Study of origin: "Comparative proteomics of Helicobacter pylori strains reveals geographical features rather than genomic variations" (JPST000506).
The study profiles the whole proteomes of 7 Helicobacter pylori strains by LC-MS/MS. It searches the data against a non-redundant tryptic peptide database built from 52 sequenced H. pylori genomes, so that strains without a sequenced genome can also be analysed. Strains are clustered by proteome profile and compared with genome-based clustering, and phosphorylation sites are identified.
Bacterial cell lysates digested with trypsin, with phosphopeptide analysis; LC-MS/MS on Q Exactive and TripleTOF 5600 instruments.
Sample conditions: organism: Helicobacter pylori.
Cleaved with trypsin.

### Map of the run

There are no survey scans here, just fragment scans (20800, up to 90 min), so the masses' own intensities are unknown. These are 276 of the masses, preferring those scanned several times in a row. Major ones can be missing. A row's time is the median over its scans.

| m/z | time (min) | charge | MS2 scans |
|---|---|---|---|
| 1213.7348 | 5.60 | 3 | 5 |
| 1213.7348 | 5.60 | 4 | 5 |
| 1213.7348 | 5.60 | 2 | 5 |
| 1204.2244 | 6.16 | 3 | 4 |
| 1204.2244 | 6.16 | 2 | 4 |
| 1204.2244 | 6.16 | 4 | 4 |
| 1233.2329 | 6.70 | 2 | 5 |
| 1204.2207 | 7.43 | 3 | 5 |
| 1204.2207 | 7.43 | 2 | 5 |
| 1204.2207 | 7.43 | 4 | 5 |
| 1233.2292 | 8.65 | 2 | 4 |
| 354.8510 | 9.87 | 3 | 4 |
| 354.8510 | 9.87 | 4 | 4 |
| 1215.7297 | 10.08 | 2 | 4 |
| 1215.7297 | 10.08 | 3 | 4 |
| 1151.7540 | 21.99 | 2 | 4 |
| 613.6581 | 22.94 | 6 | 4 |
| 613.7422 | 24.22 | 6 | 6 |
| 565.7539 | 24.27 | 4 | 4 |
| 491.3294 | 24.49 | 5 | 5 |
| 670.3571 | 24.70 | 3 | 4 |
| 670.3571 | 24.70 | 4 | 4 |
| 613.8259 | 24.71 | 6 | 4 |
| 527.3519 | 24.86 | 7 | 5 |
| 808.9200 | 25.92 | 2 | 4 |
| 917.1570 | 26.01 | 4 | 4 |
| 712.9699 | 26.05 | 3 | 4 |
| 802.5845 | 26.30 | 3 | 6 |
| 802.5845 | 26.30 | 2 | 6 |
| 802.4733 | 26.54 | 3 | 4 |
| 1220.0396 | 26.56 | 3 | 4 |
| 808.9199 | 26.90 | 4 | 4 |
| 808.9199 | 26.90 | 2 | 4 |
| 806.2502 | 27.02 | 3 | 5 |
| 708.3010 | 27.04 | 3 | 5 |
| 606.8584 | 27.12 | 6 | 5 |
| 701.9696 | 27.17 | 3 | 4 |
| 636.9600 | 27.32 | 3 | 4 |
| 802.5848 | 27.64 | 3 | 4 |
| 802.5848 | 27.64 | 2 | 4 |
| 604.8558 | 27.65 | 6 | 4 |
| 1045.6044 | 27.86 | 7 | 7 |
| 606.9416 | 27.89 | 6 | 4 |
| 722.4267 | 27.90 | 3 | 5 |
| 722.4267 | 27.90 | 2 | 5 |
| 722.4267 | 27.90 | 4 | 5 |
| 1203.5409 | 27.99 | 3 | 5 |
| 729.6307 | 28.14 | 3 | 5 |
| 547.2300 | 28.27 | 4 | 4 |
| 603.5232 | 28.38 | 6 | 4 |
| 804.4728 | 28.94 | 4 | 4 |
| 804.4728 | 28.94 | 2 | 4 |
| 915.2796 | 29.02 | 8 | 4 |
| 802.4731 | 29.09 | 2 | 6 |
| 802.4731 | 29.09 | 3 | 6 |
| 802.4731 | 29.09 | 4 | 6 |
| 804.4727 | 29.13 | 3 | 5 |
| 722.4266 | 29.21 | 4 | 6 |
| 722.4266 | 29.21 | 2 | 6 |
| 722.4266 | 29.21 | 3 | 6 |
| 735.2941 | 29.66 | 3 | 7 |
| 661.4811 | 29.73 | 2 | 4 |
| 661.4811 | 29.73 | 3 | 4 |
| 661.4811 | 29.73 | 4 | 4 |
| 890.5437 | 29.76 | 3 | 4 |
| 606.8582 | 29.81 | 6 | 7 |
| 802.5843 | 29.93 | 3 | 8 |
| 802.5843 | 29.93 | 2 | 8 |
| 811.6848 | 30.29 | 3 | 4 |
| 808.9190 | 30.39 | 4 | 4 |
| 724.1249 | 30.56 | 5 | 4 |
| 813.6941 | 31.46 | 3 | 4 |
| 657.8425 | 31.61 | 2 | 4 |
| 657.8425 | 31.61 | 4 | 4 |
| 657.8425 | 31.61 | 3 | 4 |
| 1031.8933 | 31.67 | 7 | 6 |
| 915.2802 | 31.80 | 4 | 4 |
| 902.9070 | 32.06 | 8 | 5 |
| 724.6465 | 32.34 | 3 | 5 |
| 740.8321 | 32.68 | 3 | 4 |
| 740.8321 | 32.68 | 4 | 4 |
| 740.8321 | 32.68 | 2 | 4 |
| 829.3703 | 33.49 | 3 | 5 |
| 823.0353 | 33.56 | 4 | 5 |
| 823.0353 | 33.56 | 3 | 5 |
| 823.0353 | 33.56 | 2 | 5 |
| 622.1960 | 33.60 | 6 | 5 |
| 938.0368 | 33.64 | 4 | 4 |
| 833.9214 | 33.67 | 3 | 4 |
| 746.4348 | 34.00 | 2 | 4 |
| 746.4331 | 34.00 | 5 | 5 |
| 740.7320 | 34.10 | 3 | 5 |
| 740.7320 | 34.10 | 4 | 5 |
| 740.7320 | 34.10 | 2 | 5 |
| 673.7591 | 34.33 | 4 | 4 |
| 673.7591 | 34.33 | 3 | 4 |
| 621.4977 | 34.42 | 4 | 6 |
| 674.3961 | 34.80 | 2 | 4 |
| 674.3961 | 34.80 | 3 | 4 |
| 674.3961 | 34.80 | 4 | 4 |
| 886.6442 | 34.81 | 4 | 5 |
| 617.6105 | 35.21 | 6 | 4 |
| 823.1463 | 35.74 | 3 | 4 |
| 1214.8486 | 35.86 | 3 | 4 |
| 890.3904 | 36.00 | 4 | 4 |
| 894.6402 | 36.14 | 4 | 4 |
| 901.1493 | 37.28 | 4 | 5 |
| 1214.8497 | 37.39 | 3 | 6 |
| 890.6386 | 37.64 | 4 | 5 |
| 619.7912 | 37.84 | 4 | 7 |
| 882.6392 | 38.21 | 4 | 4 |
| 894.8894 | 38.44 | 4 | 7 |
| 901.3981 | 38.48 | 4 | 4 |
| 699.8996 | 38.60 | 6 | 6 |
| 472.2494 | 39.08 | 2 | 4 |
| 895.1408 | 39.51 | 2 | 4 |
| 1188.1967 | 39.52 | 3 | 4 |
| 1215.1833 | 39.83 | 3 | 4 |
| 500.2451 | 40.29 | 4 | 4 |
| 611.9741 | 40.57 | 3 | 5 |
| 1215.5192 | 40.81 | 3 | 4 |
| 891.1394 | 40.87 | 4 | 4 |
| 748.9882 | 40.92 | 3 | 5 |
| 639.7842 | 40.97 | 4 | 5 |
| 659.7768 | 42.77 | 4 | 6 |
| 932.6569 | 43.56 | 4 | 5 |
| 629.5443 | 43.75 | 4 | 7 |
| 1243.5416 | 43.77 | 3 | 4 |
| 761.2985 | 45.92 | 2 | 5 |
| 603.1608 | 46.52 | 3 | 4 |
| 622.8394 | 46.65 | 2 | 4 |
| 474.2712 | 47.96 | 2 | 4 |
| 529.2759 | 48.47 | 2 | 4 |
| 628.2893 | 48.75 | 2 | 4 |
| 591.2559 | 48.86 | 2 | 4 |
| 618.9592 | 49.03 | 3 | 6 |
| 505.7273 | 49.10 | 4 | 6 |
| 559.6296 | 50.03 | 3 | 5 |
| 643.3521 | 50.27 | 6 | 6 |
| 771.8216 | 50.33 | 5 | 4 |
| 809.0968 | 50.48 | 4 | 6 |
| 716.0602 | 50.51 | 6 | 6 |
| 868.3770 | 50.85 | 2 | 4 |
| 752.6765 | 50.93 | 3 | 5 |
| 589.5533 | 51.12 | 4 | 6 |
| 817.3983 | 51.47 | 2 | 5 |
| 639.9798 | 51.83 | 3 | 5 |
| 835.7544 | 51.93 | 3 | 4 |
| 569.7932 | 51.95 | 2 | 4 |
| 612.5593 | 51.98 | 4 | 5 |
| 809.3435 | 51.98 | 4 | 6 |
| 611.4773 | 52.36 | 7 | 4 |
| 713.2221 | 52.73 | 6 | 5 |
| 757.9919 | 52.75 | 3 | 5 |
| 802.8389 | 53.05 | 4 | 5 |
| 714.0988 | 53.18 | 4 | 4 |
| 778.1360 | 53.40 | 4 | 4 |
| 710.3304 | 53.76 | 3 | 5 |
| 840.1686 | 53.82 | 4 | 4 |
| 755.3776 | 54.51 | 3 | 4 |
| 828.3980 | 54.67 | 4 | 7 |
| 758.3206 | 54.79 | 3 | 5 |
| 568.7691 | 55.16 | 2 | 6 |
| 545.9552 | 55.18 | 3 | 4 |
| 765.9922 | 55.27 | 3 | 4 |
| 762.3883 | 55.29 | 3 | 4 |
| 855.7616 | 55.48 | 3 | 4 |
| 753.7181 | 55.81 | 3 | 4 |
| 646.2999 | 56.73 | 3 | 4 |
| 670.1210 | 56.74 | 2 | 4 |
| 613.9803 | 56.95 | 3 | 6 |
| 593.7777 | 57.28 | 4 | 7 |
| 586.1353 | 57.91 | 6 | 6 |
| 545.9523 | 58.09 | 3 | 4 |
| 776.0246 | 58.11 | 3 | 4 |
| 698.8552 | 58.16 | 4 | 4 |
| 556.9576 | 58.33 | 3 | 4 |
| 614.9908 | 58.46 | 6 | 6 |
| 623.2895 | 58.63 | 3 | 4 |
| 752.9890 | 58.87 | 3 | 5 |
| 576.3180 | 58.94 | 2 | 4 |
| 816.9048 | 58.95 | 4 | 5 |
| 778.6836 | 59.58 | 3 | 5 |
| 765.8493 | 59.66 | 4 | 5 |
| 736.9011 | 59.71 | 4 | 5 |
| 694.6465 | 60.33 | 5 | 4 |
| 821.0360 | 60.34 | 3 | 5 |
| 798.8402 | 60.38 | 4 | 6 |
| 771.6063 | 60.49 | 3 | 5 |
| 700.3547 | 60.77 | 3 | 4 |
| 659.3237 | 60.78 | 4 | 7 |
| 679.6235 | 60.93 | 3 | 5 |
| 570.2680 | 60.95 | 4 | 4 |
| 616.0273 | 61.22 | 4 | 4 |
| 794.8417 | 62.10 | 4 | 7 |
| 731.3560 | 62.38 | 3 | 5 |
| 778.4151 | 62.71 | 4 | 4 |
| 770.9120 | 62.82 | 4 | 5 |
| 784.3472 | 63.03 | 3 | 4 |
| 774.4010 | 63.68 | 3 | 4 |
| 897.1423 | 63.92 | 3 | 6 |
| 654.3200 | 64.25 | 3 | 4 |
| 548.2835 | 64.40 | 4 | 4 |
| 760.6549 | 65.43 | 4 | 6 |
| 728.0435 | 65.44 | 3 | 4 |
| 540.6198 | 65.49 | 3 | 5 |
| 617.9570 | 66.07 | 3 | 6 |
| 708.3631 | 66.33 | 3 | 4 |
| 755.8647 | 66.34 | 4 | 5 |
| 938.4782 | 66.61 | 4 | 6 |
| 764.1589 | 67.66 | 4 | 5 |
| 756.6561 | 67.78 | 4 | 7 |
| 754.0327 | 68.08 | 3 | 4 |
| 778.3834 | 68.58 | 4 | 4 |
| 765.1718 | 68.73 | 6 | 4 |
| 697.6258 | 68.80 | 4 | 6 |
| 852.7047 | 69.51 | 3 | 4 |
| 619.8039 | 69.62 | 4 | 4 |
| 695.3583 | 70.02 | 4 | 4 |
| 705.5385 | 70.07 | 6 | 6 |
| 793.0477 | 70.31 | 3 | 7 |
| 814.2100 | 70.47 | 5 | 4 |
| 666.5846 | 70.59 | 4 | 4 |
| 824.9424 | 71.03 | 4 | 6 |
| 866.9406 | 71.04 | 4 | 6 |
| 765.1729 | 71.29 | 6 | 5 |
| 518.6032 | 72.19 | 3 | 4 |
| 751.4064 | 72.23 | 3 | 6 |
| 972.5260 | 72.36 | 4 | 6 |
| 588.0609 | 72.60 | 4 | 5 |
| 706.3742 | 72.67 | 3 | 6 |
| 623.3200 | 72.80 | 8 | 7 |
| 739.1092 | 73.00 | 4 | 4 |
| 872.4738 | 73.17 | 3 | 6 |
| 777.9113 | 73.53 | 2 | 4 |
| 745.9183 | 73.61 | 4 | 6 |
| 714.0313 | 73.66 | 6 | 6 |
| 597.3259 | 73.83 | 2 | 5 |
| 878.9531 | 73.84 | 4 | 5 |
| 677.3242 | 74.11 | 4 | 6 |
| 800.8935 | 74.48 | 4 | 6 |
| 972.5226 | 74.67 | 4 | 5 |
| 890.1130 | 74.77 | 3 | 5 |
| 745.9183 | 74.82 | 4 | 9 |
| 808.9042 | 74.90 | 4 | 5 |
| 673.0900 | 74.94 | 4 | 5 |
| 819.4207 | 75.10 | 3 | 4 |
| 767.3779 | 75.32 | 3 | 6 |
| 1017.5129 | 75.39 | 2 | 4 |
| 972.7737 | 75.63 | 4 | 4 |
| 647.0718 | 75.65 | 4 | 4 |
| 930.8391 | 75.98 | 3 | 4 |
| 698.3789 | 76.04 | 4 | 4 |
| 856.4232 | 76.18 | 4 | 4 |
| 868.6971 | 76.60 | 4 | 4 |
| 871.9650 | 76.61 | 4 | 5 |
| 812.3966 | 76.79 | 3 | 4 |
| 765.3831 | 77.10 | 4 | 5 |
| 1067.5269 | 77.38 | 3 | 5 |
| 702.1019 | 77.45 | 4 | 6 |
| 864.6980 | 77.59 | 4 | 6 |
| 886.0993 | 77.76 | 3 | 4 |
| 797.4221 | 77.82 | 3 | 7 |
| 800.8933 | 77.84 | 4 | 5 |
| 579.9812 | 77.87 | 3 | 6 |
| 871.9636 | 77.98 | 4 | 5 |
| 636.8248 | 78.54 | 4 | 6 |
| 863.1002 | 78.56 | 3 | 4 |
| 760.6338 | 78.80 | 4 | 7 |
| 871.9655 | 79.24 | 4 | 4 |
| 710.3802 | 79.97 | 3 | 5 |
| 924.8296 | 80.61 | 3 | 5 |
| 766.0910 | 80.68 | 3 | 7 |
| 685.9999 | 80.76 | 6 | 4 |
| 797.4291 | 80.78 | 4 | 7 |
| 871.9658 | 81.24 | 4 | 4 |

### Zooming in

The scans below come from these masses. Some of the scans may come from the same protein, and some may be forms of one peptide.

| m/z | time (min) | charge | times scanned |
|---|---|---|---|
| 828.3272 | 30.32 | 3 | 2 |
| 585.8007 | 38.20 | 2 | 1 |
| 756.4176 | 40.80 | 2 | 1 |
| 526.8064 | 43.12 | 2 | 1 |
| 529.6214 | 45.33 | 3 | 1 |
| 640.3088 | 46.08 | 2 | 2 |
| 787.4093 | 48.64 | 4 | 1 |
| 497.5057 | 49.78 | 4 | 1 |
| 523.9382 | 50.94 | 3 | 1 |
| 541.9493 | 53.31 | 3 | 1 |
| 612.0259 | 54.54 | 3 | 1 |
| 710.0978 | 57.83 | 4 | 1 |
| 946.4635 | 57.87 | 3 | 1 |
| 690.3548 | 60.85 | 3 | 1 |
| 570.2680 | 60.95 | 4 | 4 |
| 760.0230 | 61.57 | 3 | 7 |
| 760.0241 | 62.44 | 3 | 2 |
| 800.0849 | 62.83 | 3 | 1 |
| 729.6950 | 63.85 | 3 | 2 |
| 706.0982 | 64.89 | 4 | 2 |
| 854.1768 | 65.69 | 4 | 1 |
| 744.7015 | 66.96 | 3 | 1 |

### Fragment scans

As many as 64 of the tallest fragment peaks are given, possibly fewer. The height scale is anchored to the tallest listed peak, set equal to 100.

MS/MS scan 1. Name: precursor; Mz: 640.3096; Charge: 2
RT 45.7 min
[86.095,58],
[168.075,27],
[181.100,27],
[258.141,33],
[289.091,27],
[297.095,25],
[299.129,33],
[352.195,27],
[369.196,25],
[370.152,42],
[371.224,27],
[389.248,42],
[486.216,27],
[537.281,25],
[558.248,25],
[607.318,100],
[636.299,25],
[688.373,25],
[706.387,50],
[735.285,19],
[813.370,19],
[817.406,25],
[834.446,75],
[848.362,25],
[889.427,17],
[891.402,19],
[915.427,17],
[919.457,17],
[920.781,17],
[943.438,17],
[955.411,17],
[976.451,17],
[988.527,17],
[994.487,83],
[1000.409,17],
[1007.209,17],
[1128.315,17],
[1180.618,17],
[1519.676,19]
Peak labels: 86.095 [L/I immonium]; 258.141 [a3]; 371.224 [y3-H2O]; 607.318 [y5]; 688.373 [y6-H2O]; 706.387 [y6]; 817.406 [y7-NH3]; 834.446 [y7]; 976.451 [y8-H2O]; 994.487 [y8]
Possible sequences:
* DGLC(+57.02)QVSMELK (0.90)

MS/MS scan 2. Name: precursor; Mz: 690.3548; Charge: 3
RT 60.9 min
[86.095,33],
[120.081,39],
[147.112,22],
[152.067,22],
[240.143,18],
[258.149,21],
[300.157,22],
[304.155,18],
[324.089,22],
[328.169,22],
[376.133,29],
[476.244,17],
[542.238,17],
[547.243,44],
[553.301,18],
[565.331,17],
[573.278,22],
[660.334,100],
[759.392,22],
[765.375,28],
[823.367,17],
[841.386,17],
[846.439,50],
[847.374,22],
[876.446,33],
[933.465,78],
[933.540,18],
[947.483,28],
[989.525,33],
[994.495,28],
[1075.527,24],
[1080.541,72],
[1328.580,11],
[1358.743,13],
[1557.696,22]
Peak labels: 86.095 [L/I immonium]; 120.081 [F immonium]; 547.243 [y4]; 573.278 [b5-NH3]; 660.334 [y5]; 759.392 [y6]; 846.439 [y7]; 933.465 [y8]; 989.525 [b9]; 1080.541 [y9]
Possible sequences:
* LNNFTTGQIFSSVIENER (0.90)

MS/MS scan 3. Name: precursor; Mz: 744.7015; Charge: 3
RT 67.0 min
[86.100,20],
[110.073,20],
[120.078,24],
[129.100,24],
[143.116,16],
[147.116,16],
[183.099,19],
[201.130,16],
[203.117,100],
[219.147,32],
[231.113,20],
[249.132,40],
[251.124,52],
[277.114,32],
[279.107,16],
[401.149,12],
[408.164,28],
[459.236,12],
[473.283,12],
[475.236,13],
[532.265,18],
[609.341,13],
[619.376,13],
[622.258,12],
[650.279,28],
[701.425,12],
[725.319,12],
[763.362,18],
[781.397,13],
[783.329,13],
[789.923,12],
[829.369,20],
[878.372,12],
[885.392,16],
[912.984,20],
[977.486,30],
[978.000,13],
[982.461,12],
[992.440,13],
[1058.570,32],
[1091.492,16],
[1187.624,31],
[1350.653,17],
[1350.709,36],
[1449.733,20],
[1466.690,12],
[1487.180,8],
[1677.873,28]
Peak labels: 86.100 [L/I immonium]; 110.073 [H immonium]; 120.078 [F immonium]; 147.116 [y1]; 251.124 [a2]; 408.164 [b3]; 701.425 [y6]; 781.397 [y13-NH3++]; 783.329 [b6]; 912.984 [y15++]; 977.486 [y16++]; 1058.570 [y9]; 1187.624 [y10]; 1350.653 [y11]; 1449.733 [y12]; 1677.873 [y14]
Possible sequences:
* FMEFVEVYEGHYLNDIVK (0.90)

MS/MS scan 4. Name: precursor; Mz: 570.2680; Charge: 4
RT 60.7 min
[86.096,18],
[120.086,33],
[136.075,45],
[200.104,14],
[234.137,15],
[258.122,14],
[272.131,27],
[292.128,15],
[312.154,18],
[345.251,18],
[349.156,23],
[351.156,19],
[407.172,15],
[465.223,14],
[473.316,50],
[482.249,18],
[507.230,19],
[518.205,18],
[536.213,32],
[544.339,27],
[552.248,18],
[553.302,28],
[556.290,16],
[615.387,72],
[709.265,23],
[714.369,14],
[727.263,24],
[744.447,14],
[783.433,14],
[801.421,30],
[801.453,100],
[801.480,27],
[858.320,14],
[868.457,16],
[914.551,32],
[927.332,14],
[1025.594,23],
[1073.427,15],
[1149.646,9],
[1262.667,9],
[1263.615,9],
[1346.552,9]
Peak labels: 86.096 [L/I immonium]; 136.075 [Y immonium]; 345.251 [y3]; 473.316 [y4]; 544.339 [y5]; 615.387 [y6]; 709.265 [b6-H2O]; 727.263 [b6]; 783.433 [y8-H2O]; 801.453 [y8]; 858.320 [b7]; 914.551 [y9]; 927.332 [b8-H2O]; 1262.667 [y12]
Possible sequences:
* EDDGFYMSAGYQIGEAAQVVK (0.90)

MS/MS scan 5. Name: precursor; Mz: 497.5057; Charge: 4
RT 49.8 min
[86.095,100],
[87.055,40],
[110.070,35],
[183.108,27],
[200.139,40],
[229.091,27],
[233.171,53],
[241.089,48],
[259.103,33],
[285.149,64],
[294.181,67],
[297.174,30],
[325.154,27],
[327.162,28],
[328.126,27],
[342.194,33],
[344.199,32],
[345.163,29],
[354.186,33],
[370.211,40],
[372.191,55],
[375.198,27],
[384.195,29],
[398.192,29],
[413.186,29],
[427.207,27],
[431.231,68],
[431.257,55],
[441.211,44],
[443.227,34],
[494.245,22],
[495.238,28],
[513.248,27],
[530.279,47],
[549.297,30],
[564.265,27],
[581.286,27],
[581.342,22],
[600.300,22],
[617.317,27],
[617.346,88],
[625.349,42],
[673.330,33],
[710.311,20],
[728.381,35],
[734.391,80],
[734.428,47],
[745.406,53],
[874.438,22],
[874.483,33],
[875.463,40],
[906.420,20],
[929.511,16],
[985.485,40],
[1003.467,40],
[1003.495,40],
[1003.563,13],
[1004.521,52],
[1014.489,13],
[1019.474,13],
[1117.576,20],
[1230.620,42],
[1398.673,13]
Peak labels: 86.095 [L/I immonium]; 87.055 [N immonium]; 110.070 [H immonium]; 259.103 [b3]; 294.181 [y2]; 354.186 [b4-H2O]; 372.191 [b4]; 443.227 [b5]; 617.346 [y5]; 728.381 [y6-NH3]; 745.406 [y6]; 874.438 [y7]; 985.485 [y8-H2O]; 1003.495 [y8]; 1230.620 [y10]
Possible sequences:
* SGNLASLNNLEEQSVHFK (0.99)

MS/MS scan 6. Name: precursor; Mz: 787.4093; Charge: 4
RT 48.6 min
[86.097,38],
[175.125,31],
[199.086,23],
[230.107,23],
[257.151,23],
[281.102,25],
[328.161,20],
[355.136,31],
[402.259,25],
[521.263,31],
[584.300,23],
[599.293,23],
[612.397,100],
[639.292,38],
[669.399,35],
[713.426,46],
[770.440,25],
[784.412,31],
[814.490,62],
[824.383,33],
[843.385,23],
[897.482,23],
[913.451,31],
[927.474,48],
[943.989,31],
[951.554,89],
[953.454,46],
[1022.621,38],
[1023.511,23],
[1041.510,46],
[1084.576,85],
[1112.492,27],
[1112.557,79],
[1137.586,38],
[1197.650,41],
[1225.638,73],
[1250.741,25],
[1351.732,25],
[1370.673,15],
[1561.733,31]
Peak labels: 86.097 [L/I immonium]; 521.263 [b9++]; 599.293 [b16+++]; 713.426 [y6]; 814.490 [y7]; 913.451 [b8]; 951.554 [y8]; 1023.511 [b9-H2O]; 1041.510 [b9]; 1112.557 [b10]; 1137.586 [y10]; 1197.650 [a11]; 1225.638 [b11]; 1351.732 [y12]
Possible sequences:
* AQEVAREEKAIQQENATIDAHTTPLINR (0.90)

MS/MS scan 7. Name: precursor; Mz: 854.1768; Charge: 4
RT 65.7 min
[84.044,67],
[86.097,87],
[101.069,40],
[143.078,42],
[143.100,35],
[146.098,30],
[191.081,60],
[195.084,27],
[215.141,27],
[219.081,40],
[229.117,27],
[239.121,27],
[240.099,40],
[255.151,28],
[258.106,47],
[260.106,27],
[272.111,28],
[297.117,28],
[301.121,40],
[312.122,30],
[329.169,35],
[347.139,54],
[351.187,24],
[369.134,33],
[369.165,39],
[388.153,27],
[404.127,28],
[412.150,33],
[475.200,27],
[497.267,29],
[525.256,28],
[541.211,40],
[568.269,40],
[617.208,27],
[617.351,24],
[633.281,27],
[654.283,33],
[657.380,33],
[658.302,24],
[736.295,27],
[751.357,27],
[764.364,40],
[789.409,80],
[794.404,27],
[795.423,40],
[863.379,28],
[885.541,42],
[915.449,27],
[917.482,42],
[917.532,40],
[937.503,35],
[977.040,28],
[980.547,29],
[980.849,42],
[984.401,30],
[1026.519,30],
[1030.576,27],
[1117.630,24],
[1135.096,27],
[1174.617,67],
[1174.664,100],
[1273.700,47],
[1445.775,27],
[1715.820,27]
Peak labels: 84.044 [E-H2O immonium]; 86.097 [L/I immonium]; 219.081 [b2]; 347.139 [b3]; 475.200 [b4]; 617.351 [y5]; 789.409 [y7]; 917.482 [y8]; 1030.576 [y9]; 1117.630 [y10]; 1135.096 [y21++]; 1174.617 [y11]; 1273.700 [y12]
Possible sequences:
* SMQQEANDIQTNTHDINSIVGSIKGDVEELK (0.90)

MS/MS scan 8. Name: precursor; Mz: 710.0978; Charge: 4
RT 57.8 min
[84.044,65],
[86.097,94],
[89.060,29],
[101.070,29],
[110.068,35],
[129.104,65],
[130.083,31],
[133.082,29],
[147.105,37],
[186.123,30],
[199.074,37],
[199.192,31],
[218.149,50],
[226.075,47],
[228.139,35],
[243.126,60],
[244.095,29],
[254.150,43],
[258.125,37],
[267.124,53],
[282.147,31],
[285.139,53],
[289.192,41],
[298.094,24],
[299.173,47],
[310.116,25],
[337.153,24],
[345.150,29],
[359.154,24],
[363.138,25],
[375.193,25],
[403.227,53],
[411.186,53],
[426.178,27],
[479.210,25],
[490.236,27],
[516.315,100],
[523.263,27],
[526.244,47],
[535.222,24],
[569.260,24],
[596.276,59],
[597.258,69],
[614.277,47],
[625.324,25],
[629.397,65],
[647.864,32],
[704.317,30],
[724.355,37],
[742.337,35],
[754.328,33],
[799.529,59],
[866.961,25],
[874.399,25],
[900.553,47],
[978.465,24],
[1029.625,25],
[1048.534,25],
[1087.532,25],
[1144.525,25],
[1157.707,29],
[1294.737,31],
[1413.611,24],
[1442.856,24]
Peak labels: 84.044 [E-H2O immonium]; 86.097 [L/I immonium]; 101.070 [Q immonium]; 129.104 [y1-H2O]; 218.149 [y2]; 282.147 [b3-H2O]; 289.192 [y3]; 299.173 [internal-LNA]; 359.154 [internal-QET]; 403.227 [y4]; 411.186 [b4-H2O]; 516.315 [y5]; 596.276 [b6-H2O]; 597.258 [b6-NH3]; 614.277 [b6]; 629.397 [y6]; 647.864 [y12++]; 742.337 [b7]; 866.961 [y15++]; 900.553 [y9]
Possible sequences:
* EGLENAQESM(+15.99)QYFHQETGLLLNAAK (0.90)

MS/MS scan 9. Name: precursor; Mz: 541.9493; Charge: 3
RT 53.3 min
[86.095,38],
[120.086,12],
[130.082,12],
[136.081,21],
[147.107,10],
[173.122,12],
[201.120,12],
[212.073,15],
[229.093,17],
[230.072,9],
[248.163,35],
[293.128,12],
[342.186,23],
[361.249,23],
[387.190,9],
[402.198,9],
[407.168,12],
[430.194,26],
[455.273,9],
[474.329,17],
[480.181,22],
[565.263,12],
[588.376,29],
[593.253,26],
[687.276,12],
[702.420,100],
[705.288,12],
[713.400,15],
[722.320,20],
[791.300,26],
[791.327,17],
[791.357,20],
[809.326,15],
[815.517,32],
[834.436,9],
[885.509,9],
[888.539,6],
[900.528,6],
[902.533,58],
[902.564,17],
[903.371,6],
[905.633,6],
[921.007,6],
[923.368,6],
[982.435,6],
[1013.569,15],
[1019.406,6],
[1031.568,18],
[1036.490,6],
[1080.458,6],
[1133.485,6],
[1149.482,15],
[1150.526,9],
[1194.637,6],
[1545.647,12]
Peak labels: 86.095 [L/I immonium]; 201.120 [b2]; 229.093 [internal-NN]; 248.163 [y2]; 361.249 [y3]; 402.198 [a4]; 430.194 [b4]; 474.329 [y4]; 565.263 [a5]; 588.376 [y5]; 593.253 [b5]; 702.420 [y6]; 791.327 [b7-H2O]; 809.326 [b7]; 885.509 [y8-NH3]; 902.533 [y8]; 1013.569 [y9-H2O]; 1031.568 [y9]; 1133.485 [b10-NH3]; 1194.637 [y10]
Possible sequences:
* LSDNYESLNNLLTK (0.99)

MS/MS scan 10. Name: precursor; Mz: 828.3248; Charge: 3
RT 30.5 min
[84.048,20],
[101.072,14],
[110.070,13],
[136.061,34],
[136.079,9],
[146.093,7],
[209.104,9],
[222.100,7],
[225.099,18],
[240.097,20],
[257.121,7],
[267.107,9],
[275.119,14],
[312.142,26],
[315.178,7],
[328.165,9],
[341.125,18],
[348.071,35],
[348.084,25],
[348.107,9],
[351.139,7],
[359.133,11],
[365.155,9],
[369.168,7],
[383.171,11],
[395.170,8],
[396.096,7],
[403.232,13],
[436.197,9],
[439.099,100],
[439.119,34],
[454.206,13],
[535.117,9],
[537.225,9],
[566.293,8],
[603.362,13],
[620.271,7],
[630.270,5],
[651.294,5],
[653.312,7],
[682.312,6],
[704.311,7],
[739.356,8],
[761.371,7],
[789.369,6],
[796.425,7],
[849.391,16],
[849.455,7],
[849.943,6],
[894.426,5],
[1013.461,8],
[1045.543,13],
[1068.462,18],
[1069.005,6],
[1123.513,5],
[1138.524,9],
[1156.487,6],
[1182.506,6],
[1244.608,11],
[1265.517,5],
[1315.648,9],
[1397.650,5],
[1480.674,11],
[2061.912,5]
Peak labels: no ion series assigned
Possible sequences: no confident match

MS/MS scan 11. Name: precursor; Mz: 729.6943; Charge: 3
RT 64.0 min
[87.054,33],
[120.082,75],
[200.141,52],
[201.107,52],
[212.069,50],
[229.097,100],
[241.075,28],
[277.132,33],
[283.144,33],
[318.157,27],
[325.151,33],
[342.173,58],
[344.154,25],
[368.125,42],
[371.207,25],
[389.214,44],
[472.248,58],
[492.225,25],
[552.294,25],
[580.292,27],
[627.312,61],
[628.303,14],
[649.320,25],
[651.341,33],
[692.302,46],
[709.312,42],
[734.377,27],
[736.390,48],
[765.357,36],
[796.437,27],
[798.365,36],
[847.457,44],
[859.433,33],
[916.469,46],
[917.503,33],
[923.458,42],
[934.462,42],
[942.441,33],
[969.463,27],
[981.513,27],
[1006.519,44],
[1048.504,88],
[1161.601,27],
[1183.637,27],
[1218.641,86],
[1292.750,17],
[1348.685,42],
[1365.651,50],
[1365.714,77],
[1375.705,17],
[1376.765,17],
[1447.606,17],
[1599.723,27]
Peak labels: 87.054 [a1]; 120.082 [F immonium]; 212.069 [b2-NH3]; 229.097 [b2]; 325.151 [b3-NH3]; 342.173 [b3]; 371.207 [y3]; 472.248 [y4]; 709.312 [b6]; 916.469 [y8-H2O]; 923.458 [y16++]; 934.462 [y8]; 969.463 [b8]; 1048.504 [y9]; 1161.601 [y10]; 1218.641 [y11]; 1348.685 [y12-NH3]; 1365.714 [y12]
Possible sequences:
* NNLYGM(+15.99)IFGLNSFDITSHK (0.90)

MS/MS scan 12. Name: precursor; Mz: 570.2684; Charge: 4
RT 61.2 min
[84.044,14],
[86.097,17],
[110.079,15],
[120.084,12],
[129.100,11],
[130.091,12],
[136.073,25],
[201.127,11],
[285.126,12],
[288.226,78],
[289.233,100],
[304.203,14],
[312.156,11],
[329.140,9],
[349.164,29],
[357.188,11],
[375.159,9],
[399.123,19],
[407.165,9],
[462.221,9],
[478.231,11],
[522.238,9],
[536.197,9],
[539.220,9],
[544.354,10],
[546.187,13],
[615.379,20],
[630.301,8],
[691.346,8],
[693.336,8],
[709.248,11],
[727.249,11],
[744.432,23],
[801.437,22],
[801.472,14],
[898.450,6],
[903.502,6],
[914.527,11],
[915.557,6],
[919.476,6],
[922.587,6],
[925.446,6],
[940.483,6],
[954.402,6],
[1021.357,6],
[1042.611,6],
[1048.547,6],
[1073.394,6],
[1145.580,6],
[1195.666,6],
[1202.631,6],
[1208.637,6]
Same precursor as scan 4. Recurring here: scan 4's b6, y6 and y8.
Peak labels: 84.044 [E-H2O immonium]; 86.097 [L/I immonium]; 120.084 [F immonium]; 136.073 [Y immonium]; 544.354 [y5]; 546.187 [b5-H2O]; 615.379 [y6]; 709.248 [b6-H2O]; 727.249 [b6]; 744.432 [y7]; 801.437 [y8]; 914.527 [y9]; 1073.394 [b10]
Possible sequences:
* EDDGFYMSAGYQIGEAAQVVK (0.90)

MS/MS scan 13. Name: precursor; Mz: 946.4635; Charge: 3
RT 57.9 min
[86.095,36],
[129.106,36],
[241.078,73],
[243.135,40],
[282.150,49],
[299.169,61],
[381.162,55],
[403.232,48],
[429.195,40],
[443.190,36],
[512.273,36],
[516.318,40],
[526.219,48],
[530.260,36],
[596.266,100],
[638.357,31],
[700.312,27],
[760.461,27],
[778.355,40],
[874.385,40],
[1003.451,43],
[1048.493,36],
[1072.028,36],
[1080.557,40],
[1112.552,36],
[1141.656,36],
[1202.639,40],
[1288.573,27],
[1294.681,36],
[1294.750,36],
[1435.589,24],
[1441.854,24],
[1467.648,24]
Peak labels: 86.095 [L/I immonium]; 282.150 [b3-H2O]; 403.232 [y4]; 429.195 [b4]; 443.190 [internal-ENAQ]; 516.318 [y5]; 526.219 [b5-NH3]; 596.266 [b6-H2O]; 1048.493 [y18++]; 1112.552 [y19++]
Possible sequences:
* EGLENAQESM(+15.99)QYFHQETGLLLNAAK (0.60)

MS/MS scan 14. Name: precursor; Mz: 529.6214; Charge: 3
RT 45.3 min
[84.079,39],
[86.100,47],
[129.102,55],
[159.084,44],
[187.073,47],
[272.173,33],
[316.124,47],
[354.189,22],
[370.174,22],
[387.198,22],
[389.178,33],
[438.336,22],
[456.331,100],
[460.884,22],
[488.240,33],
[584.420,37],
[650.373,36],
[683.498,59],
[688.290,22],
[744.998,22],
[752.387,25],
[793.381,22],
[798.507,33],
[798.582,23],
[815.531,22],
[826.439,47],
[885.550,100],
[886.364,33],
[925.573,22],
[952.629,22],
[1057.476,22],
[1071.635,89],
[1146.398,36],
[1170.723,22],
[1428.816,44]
Peak labels: 86.100 [L/I immonium]; 129.102 [y1-H2O]; 456.331 [y4]; 584.420 [y5]; 650.373 [y11++]; 683.498 [y6]; 798.507 [y7]; 885.550 [y8]; 886.364 [b8-H2O]; 1071.635 [y9]; 1170.723 [y10]; 1428.816 [y12]
Possible sequences:
* TGEEVWSDVKPIVK (0.90)

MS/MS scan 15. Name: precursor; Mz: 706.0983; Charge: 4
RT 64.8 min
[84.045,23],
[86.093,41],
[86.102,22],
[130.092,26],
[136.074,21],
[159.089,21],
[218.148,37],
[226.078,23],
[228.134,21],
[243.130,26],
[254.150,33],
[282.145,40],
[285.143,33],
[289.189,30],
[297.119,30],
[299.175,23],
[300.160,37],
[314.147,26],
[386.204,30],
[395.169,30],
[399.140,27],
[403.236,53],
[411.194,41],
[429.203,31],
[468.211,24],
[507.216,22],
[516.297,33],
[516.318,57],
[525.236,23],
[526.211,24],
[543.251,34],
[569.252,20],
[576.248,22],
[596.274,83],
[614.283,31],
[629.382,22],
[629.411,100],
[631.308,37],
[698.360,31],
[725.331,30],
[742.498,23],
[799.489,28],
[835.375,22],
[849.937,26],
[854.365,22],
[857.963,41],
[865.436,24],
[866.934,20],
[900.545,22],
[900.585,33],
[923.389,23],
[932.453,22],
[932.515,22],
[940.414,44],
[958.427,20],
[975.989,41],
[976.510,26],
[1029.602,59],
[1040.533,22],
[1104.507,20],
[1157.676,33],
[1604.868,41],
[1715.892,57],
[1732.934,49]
Compared with scan 8, the neutral mass is about 16.00 Da lighter. Recurring here: scan 8's b6, y2, y3, y4, y5, y6 and y9.
Peak labels: 84.045 [E-H2O immonium]; 136.074 [Y immonium]; 218.148 [y2]; 228.134 [internal-LN]; 282.145 [b3-H2O]; 289.189 [y3]; 299.175 [internal-LNA]; 300.160 [b3]; 314.147 [internal-NAQ]; 386.204 [y4-NH3]; 395.169 [internal-HQE]; 403.236 [y4]; 411.194 [b4-H2O]; 429.203 [b4]; 516.318 [y5]; 525.236 [b5-H2O]; 526.211 [b5-NH3]; 543.251 [b5]; 596.274 [b6-H2O]; 614.283 [b6]; 629.411 [y6]; 631.308 [y22++++]; 742.498 [y7]; 799.489 [y8]; 854.365 [b8-NH3]; 857.963 [y15-H2O++]; 900.545 [y9]; 940.414 [b9-H2O]; 958.427 [b9]; 975.989 [y17++]; 1029.602 [y10]; 1040.533 [y18++]; 1157.676 [y11]; 1604.868 [y14]; 1715.892 [y15-NH3]; 1732.934 [y15]
Possible sequences:
* EGLENAQESMQYFHQETGLLLNAAK (0.99)

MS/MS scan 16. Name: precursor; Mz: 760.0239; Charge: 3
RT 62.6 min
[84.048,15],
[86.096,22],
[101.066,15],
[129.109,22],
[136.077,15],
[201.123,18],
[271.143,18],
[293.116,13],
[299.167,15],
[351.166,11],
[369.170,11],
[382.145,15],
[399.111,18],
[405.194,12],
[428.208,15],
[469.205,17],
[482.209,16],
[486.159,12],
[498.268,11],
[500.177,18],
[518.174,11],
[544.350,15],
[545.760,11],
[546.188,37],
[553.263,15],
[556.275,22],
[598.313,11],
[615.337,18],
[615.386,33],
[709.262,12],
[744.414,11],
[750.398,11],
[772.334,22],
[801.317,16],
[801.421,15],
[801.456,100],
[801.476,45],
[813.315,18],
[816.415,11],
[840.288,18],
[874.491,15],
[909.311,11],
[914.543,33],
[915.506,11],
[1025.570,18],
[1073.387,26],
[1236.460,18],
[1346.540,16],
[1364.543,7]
Same neutral mass as scan 12, in a different charge state. The peaks in common include scan 12's b10, y5, y6 and y9.
Peak labels: 86.096 [L/I immonium]; 136.077 [Y immonium]; 271.143 [internal-AAQ]; 382.145 [internal-YMS]; 399.111 [b4-H2O]; 544.350 [y5]; 546.188 [b5-H2O]; 615.386 [y6]; 709.262 [b6-H2O]; 744.414 [y7]; 801.456 [y8]; 840.288 [b7-H2O]; 914.543 [y9]; 1025.570 [y10-NH3]; 1073.387 [b10]; 1236.460 [b11]; 1364.543 [b12]
Possible sequences:
* EDDGFYMSAGYQIGEAAQVVK (0.90)

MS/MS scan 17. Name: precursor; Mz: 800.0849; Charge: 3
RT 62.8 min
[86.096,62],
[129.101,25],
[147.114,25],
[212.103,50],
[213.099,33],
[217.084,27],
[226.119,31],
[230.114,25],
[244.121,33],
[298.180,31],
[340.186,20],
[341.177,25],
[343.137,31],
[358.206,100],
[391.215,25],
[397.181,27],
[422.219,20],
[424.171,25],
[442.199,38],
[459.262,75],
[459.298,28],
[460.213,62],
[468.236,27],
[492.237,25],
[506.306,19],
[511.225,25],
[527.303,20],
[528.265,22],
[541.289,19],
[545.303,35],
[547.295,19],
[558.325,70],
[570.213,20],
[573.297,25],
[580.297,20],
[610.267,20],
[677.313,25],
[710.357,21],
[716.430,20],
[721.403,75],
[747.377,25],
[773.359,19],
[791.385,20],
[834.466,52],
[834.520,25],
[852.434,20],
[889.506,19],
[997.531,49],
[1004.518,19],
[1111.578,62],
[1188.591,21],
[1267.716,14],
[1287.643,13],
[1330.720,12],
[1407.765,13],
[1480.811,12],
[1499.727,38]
Peak labels: 86.096 [L/I immonium]; 129.101 [y1-H2O]; 147.114 [y1]; 341.177 [y3-NH3]; 358.206 [y3]; 442.199 [b5-H2O]; 459.262 [y4]; 541.289 [y5-NH3]; 547.295 [y9-H2O++]; 558.325 [y5]; 573.297 [b6]; 747.377 [y13-NH3++]; 834.466 [y7]; 997.531 [y8]; 1111.578 [y9]; 1188.591 [b12]; 1287.643 [b13]
Possible sequences:
* GSSEVLTTLNEGVNYLYVTPNK (0.90)

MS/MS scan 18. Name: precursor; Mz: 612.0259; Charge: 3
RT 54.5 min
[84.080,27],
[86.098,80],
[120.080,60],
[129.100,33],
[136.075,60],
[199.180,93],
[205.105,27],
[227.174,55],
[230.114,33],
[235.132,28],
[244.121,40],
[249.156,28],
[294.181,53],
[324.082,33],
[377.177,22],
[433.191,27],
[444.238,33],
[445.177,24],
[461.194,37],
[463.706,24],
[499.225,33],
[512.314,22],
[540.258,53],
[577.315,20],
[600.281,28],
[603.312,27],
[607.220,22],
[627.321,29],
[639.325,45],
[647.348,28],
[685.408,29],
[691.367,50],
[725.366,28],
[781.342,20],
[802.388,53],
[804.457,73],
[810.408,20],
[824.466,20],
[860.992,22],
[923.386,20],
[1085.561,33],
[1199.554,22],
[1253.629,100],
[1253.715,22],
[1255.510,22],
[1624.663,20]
Peak labels: 84.080 [K-NH3 immonium]; 86.098 [L/I immonium]; 120.080 [F immonium]; 136.075 [Y immonium]; 199.180 [a2]; 227.174 [b2]; 627.321 [y11++]; 647.348 [y6]; 691.367 [y12++]; 804.457 [y14++]; 810.408 [y7]; 860.992 [y15++]; 1253.629 [y11]
Possible sequences:
* ILLLKPAFQYSDNIAK (0.90)

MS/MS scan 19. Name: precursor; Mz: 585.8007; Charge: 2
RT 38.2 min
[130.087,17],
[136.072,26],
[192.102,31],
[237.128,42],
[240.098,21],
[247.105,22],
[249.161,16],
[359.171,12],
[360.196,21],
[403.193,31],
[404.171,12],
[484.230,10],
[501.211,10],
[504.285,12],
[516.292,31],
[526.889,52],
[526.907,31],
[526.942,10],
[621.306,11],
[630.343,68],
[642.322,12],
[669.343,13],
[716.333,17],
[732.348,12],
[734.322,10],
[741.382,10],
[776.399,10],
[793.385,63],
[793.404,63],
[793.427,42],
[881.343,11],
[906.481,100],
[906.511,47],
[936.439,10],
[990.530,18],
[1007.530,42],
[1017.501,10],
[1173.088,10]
Peak labels: 237.128 [a2]; 247.105 [b2-H2O]; 360.196 [b3-H2O]; 504.285 [internal-IYNI]; 516.292 [y4]; 630.343 [y5]; 793.404 [y6]; 906.481 [y7]; 1007.530 [y8]
Possible sequences:
* YTIYNINNR (0.99)

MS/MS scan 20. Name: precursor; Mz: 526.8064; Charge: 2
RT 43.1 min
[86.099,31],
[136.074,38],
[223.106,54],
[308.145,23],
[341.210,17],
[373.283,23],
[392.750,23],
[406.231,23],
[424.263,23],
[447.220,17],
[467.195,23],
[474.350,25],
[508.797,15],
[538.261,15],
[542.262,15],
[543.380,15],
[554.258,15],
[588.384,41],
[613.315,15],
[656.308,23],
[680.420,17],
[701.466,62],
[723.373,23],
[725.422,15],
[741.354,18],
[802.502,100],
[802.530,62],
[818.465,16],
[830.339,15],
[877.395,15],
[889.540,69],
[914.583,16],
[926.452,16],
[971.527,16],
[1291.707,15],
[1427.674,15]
Peak labels: 86.099 [L/I immonium]; 136.074 [Y immonium]; 223.106 [a2]; 373.283 [y3]; 392.750 [y7-H2O++]; 447.220 [b4-H2O]; 701.466 [y6]; 802.502 [y7]; 889.540 [y8]
Possible sequences:
* YSTLNTLIK (0.30)
* YSTLTNLIK (0.25)
The evidence is split between these peptides.

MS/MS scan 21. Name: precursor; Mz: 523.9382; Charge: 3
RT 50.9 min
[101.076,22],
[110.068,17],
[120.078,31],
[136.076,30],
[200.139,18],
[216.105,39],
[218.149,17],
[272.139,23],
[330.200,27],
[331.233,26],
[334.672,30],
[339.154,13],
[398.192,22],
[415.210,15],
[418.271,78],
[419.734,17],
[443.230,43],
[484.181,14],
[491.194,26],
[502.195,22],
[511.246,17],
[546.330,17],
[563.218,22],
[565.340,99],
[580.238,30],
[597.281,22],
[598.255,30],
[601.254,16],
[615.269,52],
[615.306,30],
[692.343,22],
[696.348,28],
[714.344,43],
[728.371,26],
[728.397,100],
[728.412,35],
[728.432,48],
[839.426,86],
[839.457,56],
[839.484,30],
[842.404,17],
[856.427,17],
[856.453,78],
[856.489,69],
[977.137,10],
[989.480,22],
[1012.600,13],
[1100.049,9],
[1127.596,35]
Peak labels: 120.078 [F immonium]; 136.076 [Y immonium]; 200.139 [y2-H2O]; 218.149 [y2]; 331.233 [y3]; 418.271 [y4]; 419.734 [y7-H2O++]; 443.230 [b4]; 565.340 [y5]; 598.255 [b6-NH3]; 615.269 [b6]; 714.344 [b7]; 728.397 [y6]; 839.426 [y7-NH3]; 842.404 [b8]; 856.453 [y7]
Possible sequences:
* SQNIDGVQYFSLAK (0.99)

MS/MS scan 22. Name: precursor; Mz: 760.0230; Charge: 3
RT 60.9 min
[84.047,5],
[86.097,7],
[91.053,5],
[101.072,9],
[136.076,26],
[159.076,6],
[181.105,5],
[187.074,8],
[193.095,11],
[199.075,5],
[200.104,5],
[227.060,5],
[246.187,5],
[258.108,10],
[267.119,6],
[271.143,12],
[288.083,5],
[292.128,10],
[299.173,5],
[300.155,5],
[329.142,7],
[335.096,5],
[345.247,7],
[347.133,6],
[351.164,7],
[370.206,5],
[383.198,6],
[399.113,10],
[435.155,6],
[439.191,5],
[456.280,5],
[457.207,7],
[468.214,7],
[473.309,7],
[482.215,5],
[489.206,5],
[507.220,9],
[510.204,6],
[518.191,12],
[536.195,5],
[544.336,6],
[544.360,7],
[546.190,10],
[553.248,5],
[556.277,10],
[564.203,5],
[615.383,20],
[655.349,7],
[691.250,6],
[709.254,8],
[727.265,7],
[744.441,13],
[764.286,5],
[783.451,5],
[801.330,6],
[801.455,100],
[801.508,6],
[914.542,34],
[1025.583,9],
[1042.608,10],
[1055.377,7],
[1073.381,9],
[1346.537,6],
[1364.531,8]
The same neutral mass as scan 12, in a different charge state and at about the same time. The peaks in common include that scan's b6, b10, y6, y7, y8 and y9.
Peak labels: 84.047 [E-H2O immonium]; 86.097 [L/I immonium]; 101.072 [Q immonium]; 136.076 [Y immonium]; 159.076 [internal-SA]; 187.074 [internal-GE]; 200.104 [internal-AQ]; 246.187 [y2]; 271.143 [internal-AAQ]; 288.083 [internal-DDG]; 299.173 [internal-QIG]; 345.247 [y3]; 399.113 [b4-H2O]; 435.155 [internal-DDGF]; 456.280 [y4-NH3]; 473.309 [y4]; 544.336 [y5]; 546.190 [b5-H2O]; 564.203 [b5]; 615.383 [y6]; 709.254 [b6-H2O]; 727.265 [b6]; 744.441 [y7]; 783.451 [y8-H2O]; 801.455 [y8]; 914.542 [y9]; 1025.583 [y10-NH3]; 1042.608 [y10]; 1055.377 [b10-H2O]; 1073.381 [b10]; 1346.537 [b12-H2O]; 1364.531 [b12]
Possible sequences:
* EDDGFYMSAGYQIGEAAQVVK (0.99)

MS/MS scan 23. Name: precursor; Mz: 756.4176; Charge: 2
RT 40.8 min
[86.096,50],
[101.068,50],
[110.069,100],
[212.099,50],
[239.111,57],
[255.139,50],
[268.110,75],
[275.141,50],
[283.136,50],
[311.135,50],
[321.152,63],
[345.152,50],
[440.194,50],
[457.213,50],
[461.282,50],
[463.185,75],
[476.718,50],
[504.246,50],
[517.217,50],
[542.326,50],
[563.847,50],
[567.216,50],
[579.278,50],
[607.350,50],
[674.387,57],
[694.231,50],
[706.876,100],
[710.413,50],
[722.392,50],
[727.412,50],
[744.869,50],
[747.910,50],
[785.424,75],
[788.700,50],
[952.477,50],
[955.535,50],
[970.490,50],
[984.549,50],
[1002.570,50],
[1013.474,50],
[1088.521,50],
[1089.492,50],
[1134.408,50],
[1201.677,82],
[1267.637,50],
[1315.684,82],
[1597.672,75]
Peak labels: 86.096 [L/I immonium]; 542.326 [y5-H2O]; 579.278 [b6-H2O]; 674.387 [y6]; 706.876 [y13++]; 747.910 [parent-NH3++]; 785.424 [y7-NH3]; 952.477 [b9]; 984.549 [y9-H2O]; 1002.570 [y9]; 1201.677 [y11]; 1315.684 [y12]
Possible sequences:
* VPNAQSLQNVVSQK (0.90)

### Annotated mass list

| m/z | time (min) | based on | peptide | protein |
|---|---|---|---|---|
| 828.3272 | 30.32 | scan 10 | unassigned | - |
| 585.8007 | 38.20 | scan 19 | YTIYNINNR | Hemolysin (A0A1Q2RUL0) |
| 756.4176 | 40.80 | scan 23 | VPNAQSLQNVVSQK | a variant or close relative of babB |
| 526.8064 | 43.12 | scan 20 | YSTLNTLIK (only a guess) | - |
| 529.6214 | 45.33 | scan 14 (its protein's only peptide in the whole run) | TGEEVWSDVKPIVK | lpoB (rests on one peptide) |
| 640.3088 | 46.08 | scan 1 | DGLC(+57.02)QVSMELK | Uncharacterized protein (A0A086RTE3) |
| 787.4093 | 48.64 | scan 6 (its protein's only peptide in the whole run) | AQEVAREEKAIQQENATIDAHTTPLINR | Lipoprotein (A0A1A9HAA2) (rests on one peptide) |
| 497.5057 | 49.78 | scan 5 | SGNLASLNNLEEQSVHFK | Hemolysin (A0A1Q2RUL0) |
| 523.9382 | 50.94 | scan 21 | SQNIDGVQYFSLAK | Hemolysin (A0A1Q2RUL0) |
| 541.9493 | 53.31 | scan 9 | LSDNYESLNNLLTK | a variant or close relative of babB |
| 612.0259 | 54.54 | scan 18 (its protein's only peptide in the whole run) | ILLLKPAFQYSDNIAK | hpaA (rests on one peptide) |
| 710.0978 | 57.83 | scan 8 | EGLENAQESM(+15.99)QYFHQETGLLLNAAK | Hemolysin (A0A1Q2RUL0) |
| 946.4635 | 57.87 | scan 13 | EGLENAQESM(+15.99)QYFHQETGLLLNAAK (uncertain) | Hemolysin (A0A1Q2RUL0), if the peptide is right |
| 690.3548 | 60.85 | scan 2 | LNNFTTGQIFSSVIENER | pyrG |
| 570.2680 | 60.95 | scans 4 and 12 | EDDGFYMSAGYQIGEAAQVVK | a variant or close relative of babB |
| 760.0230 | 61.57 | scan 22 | EDDGFYMSAGYQIGEAAQVVK | a variant or close relative of babB |
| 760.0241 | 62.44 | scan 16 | EDDGFYMSAGYQIGEAAQVVK | a variant or close relative of babB |
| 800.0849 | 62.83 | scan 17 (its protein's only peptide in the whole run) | GSSEVLTTLNEGVNYLYVTPNK | CusA/CzcA family heavy metal efflux RND transporter (A0A7Z6SRS7) (rests on one peptide) |
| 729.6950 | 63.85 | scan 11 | NNLYGM(+15.99)IFGLNSFDITSHK | Hemolysin (A0A1Q2RUL0) |
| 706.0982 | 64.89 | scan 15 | EGLENAQESMQYFHQETGLLLNAAK | Hemolysin (A0A1Q2RUL0) |
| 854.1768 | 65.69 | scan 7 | SMQQEANDIQTNTHDINSIVGSIKGDVEELK | Hemolysin (A0A1Q2RUL0) |
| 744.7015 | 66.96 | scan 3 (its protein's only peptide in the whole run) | FMEFVEVYEGHYLNDIVK | Competence protein (A0AAE7P6A4) (rests on one peptide) |

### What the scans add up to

- Scans 4, 9, 12, 16, 22 and 23: 3 peptides of Adhesin-binding fucosylated histo-blood group antigen (babB, Q7WV74) or of its close relatives.
- Scans 5, 7, 8, 11, 15, 19 and 21: 6 peptides of Hemolysin (F7218_05725, A0A1Q2RUL0). These scans cover residues 52-69, 86-99, 122-146, 252-282, 297-305 and 320-338 of its 433 residues. Scan 13 may belong here too.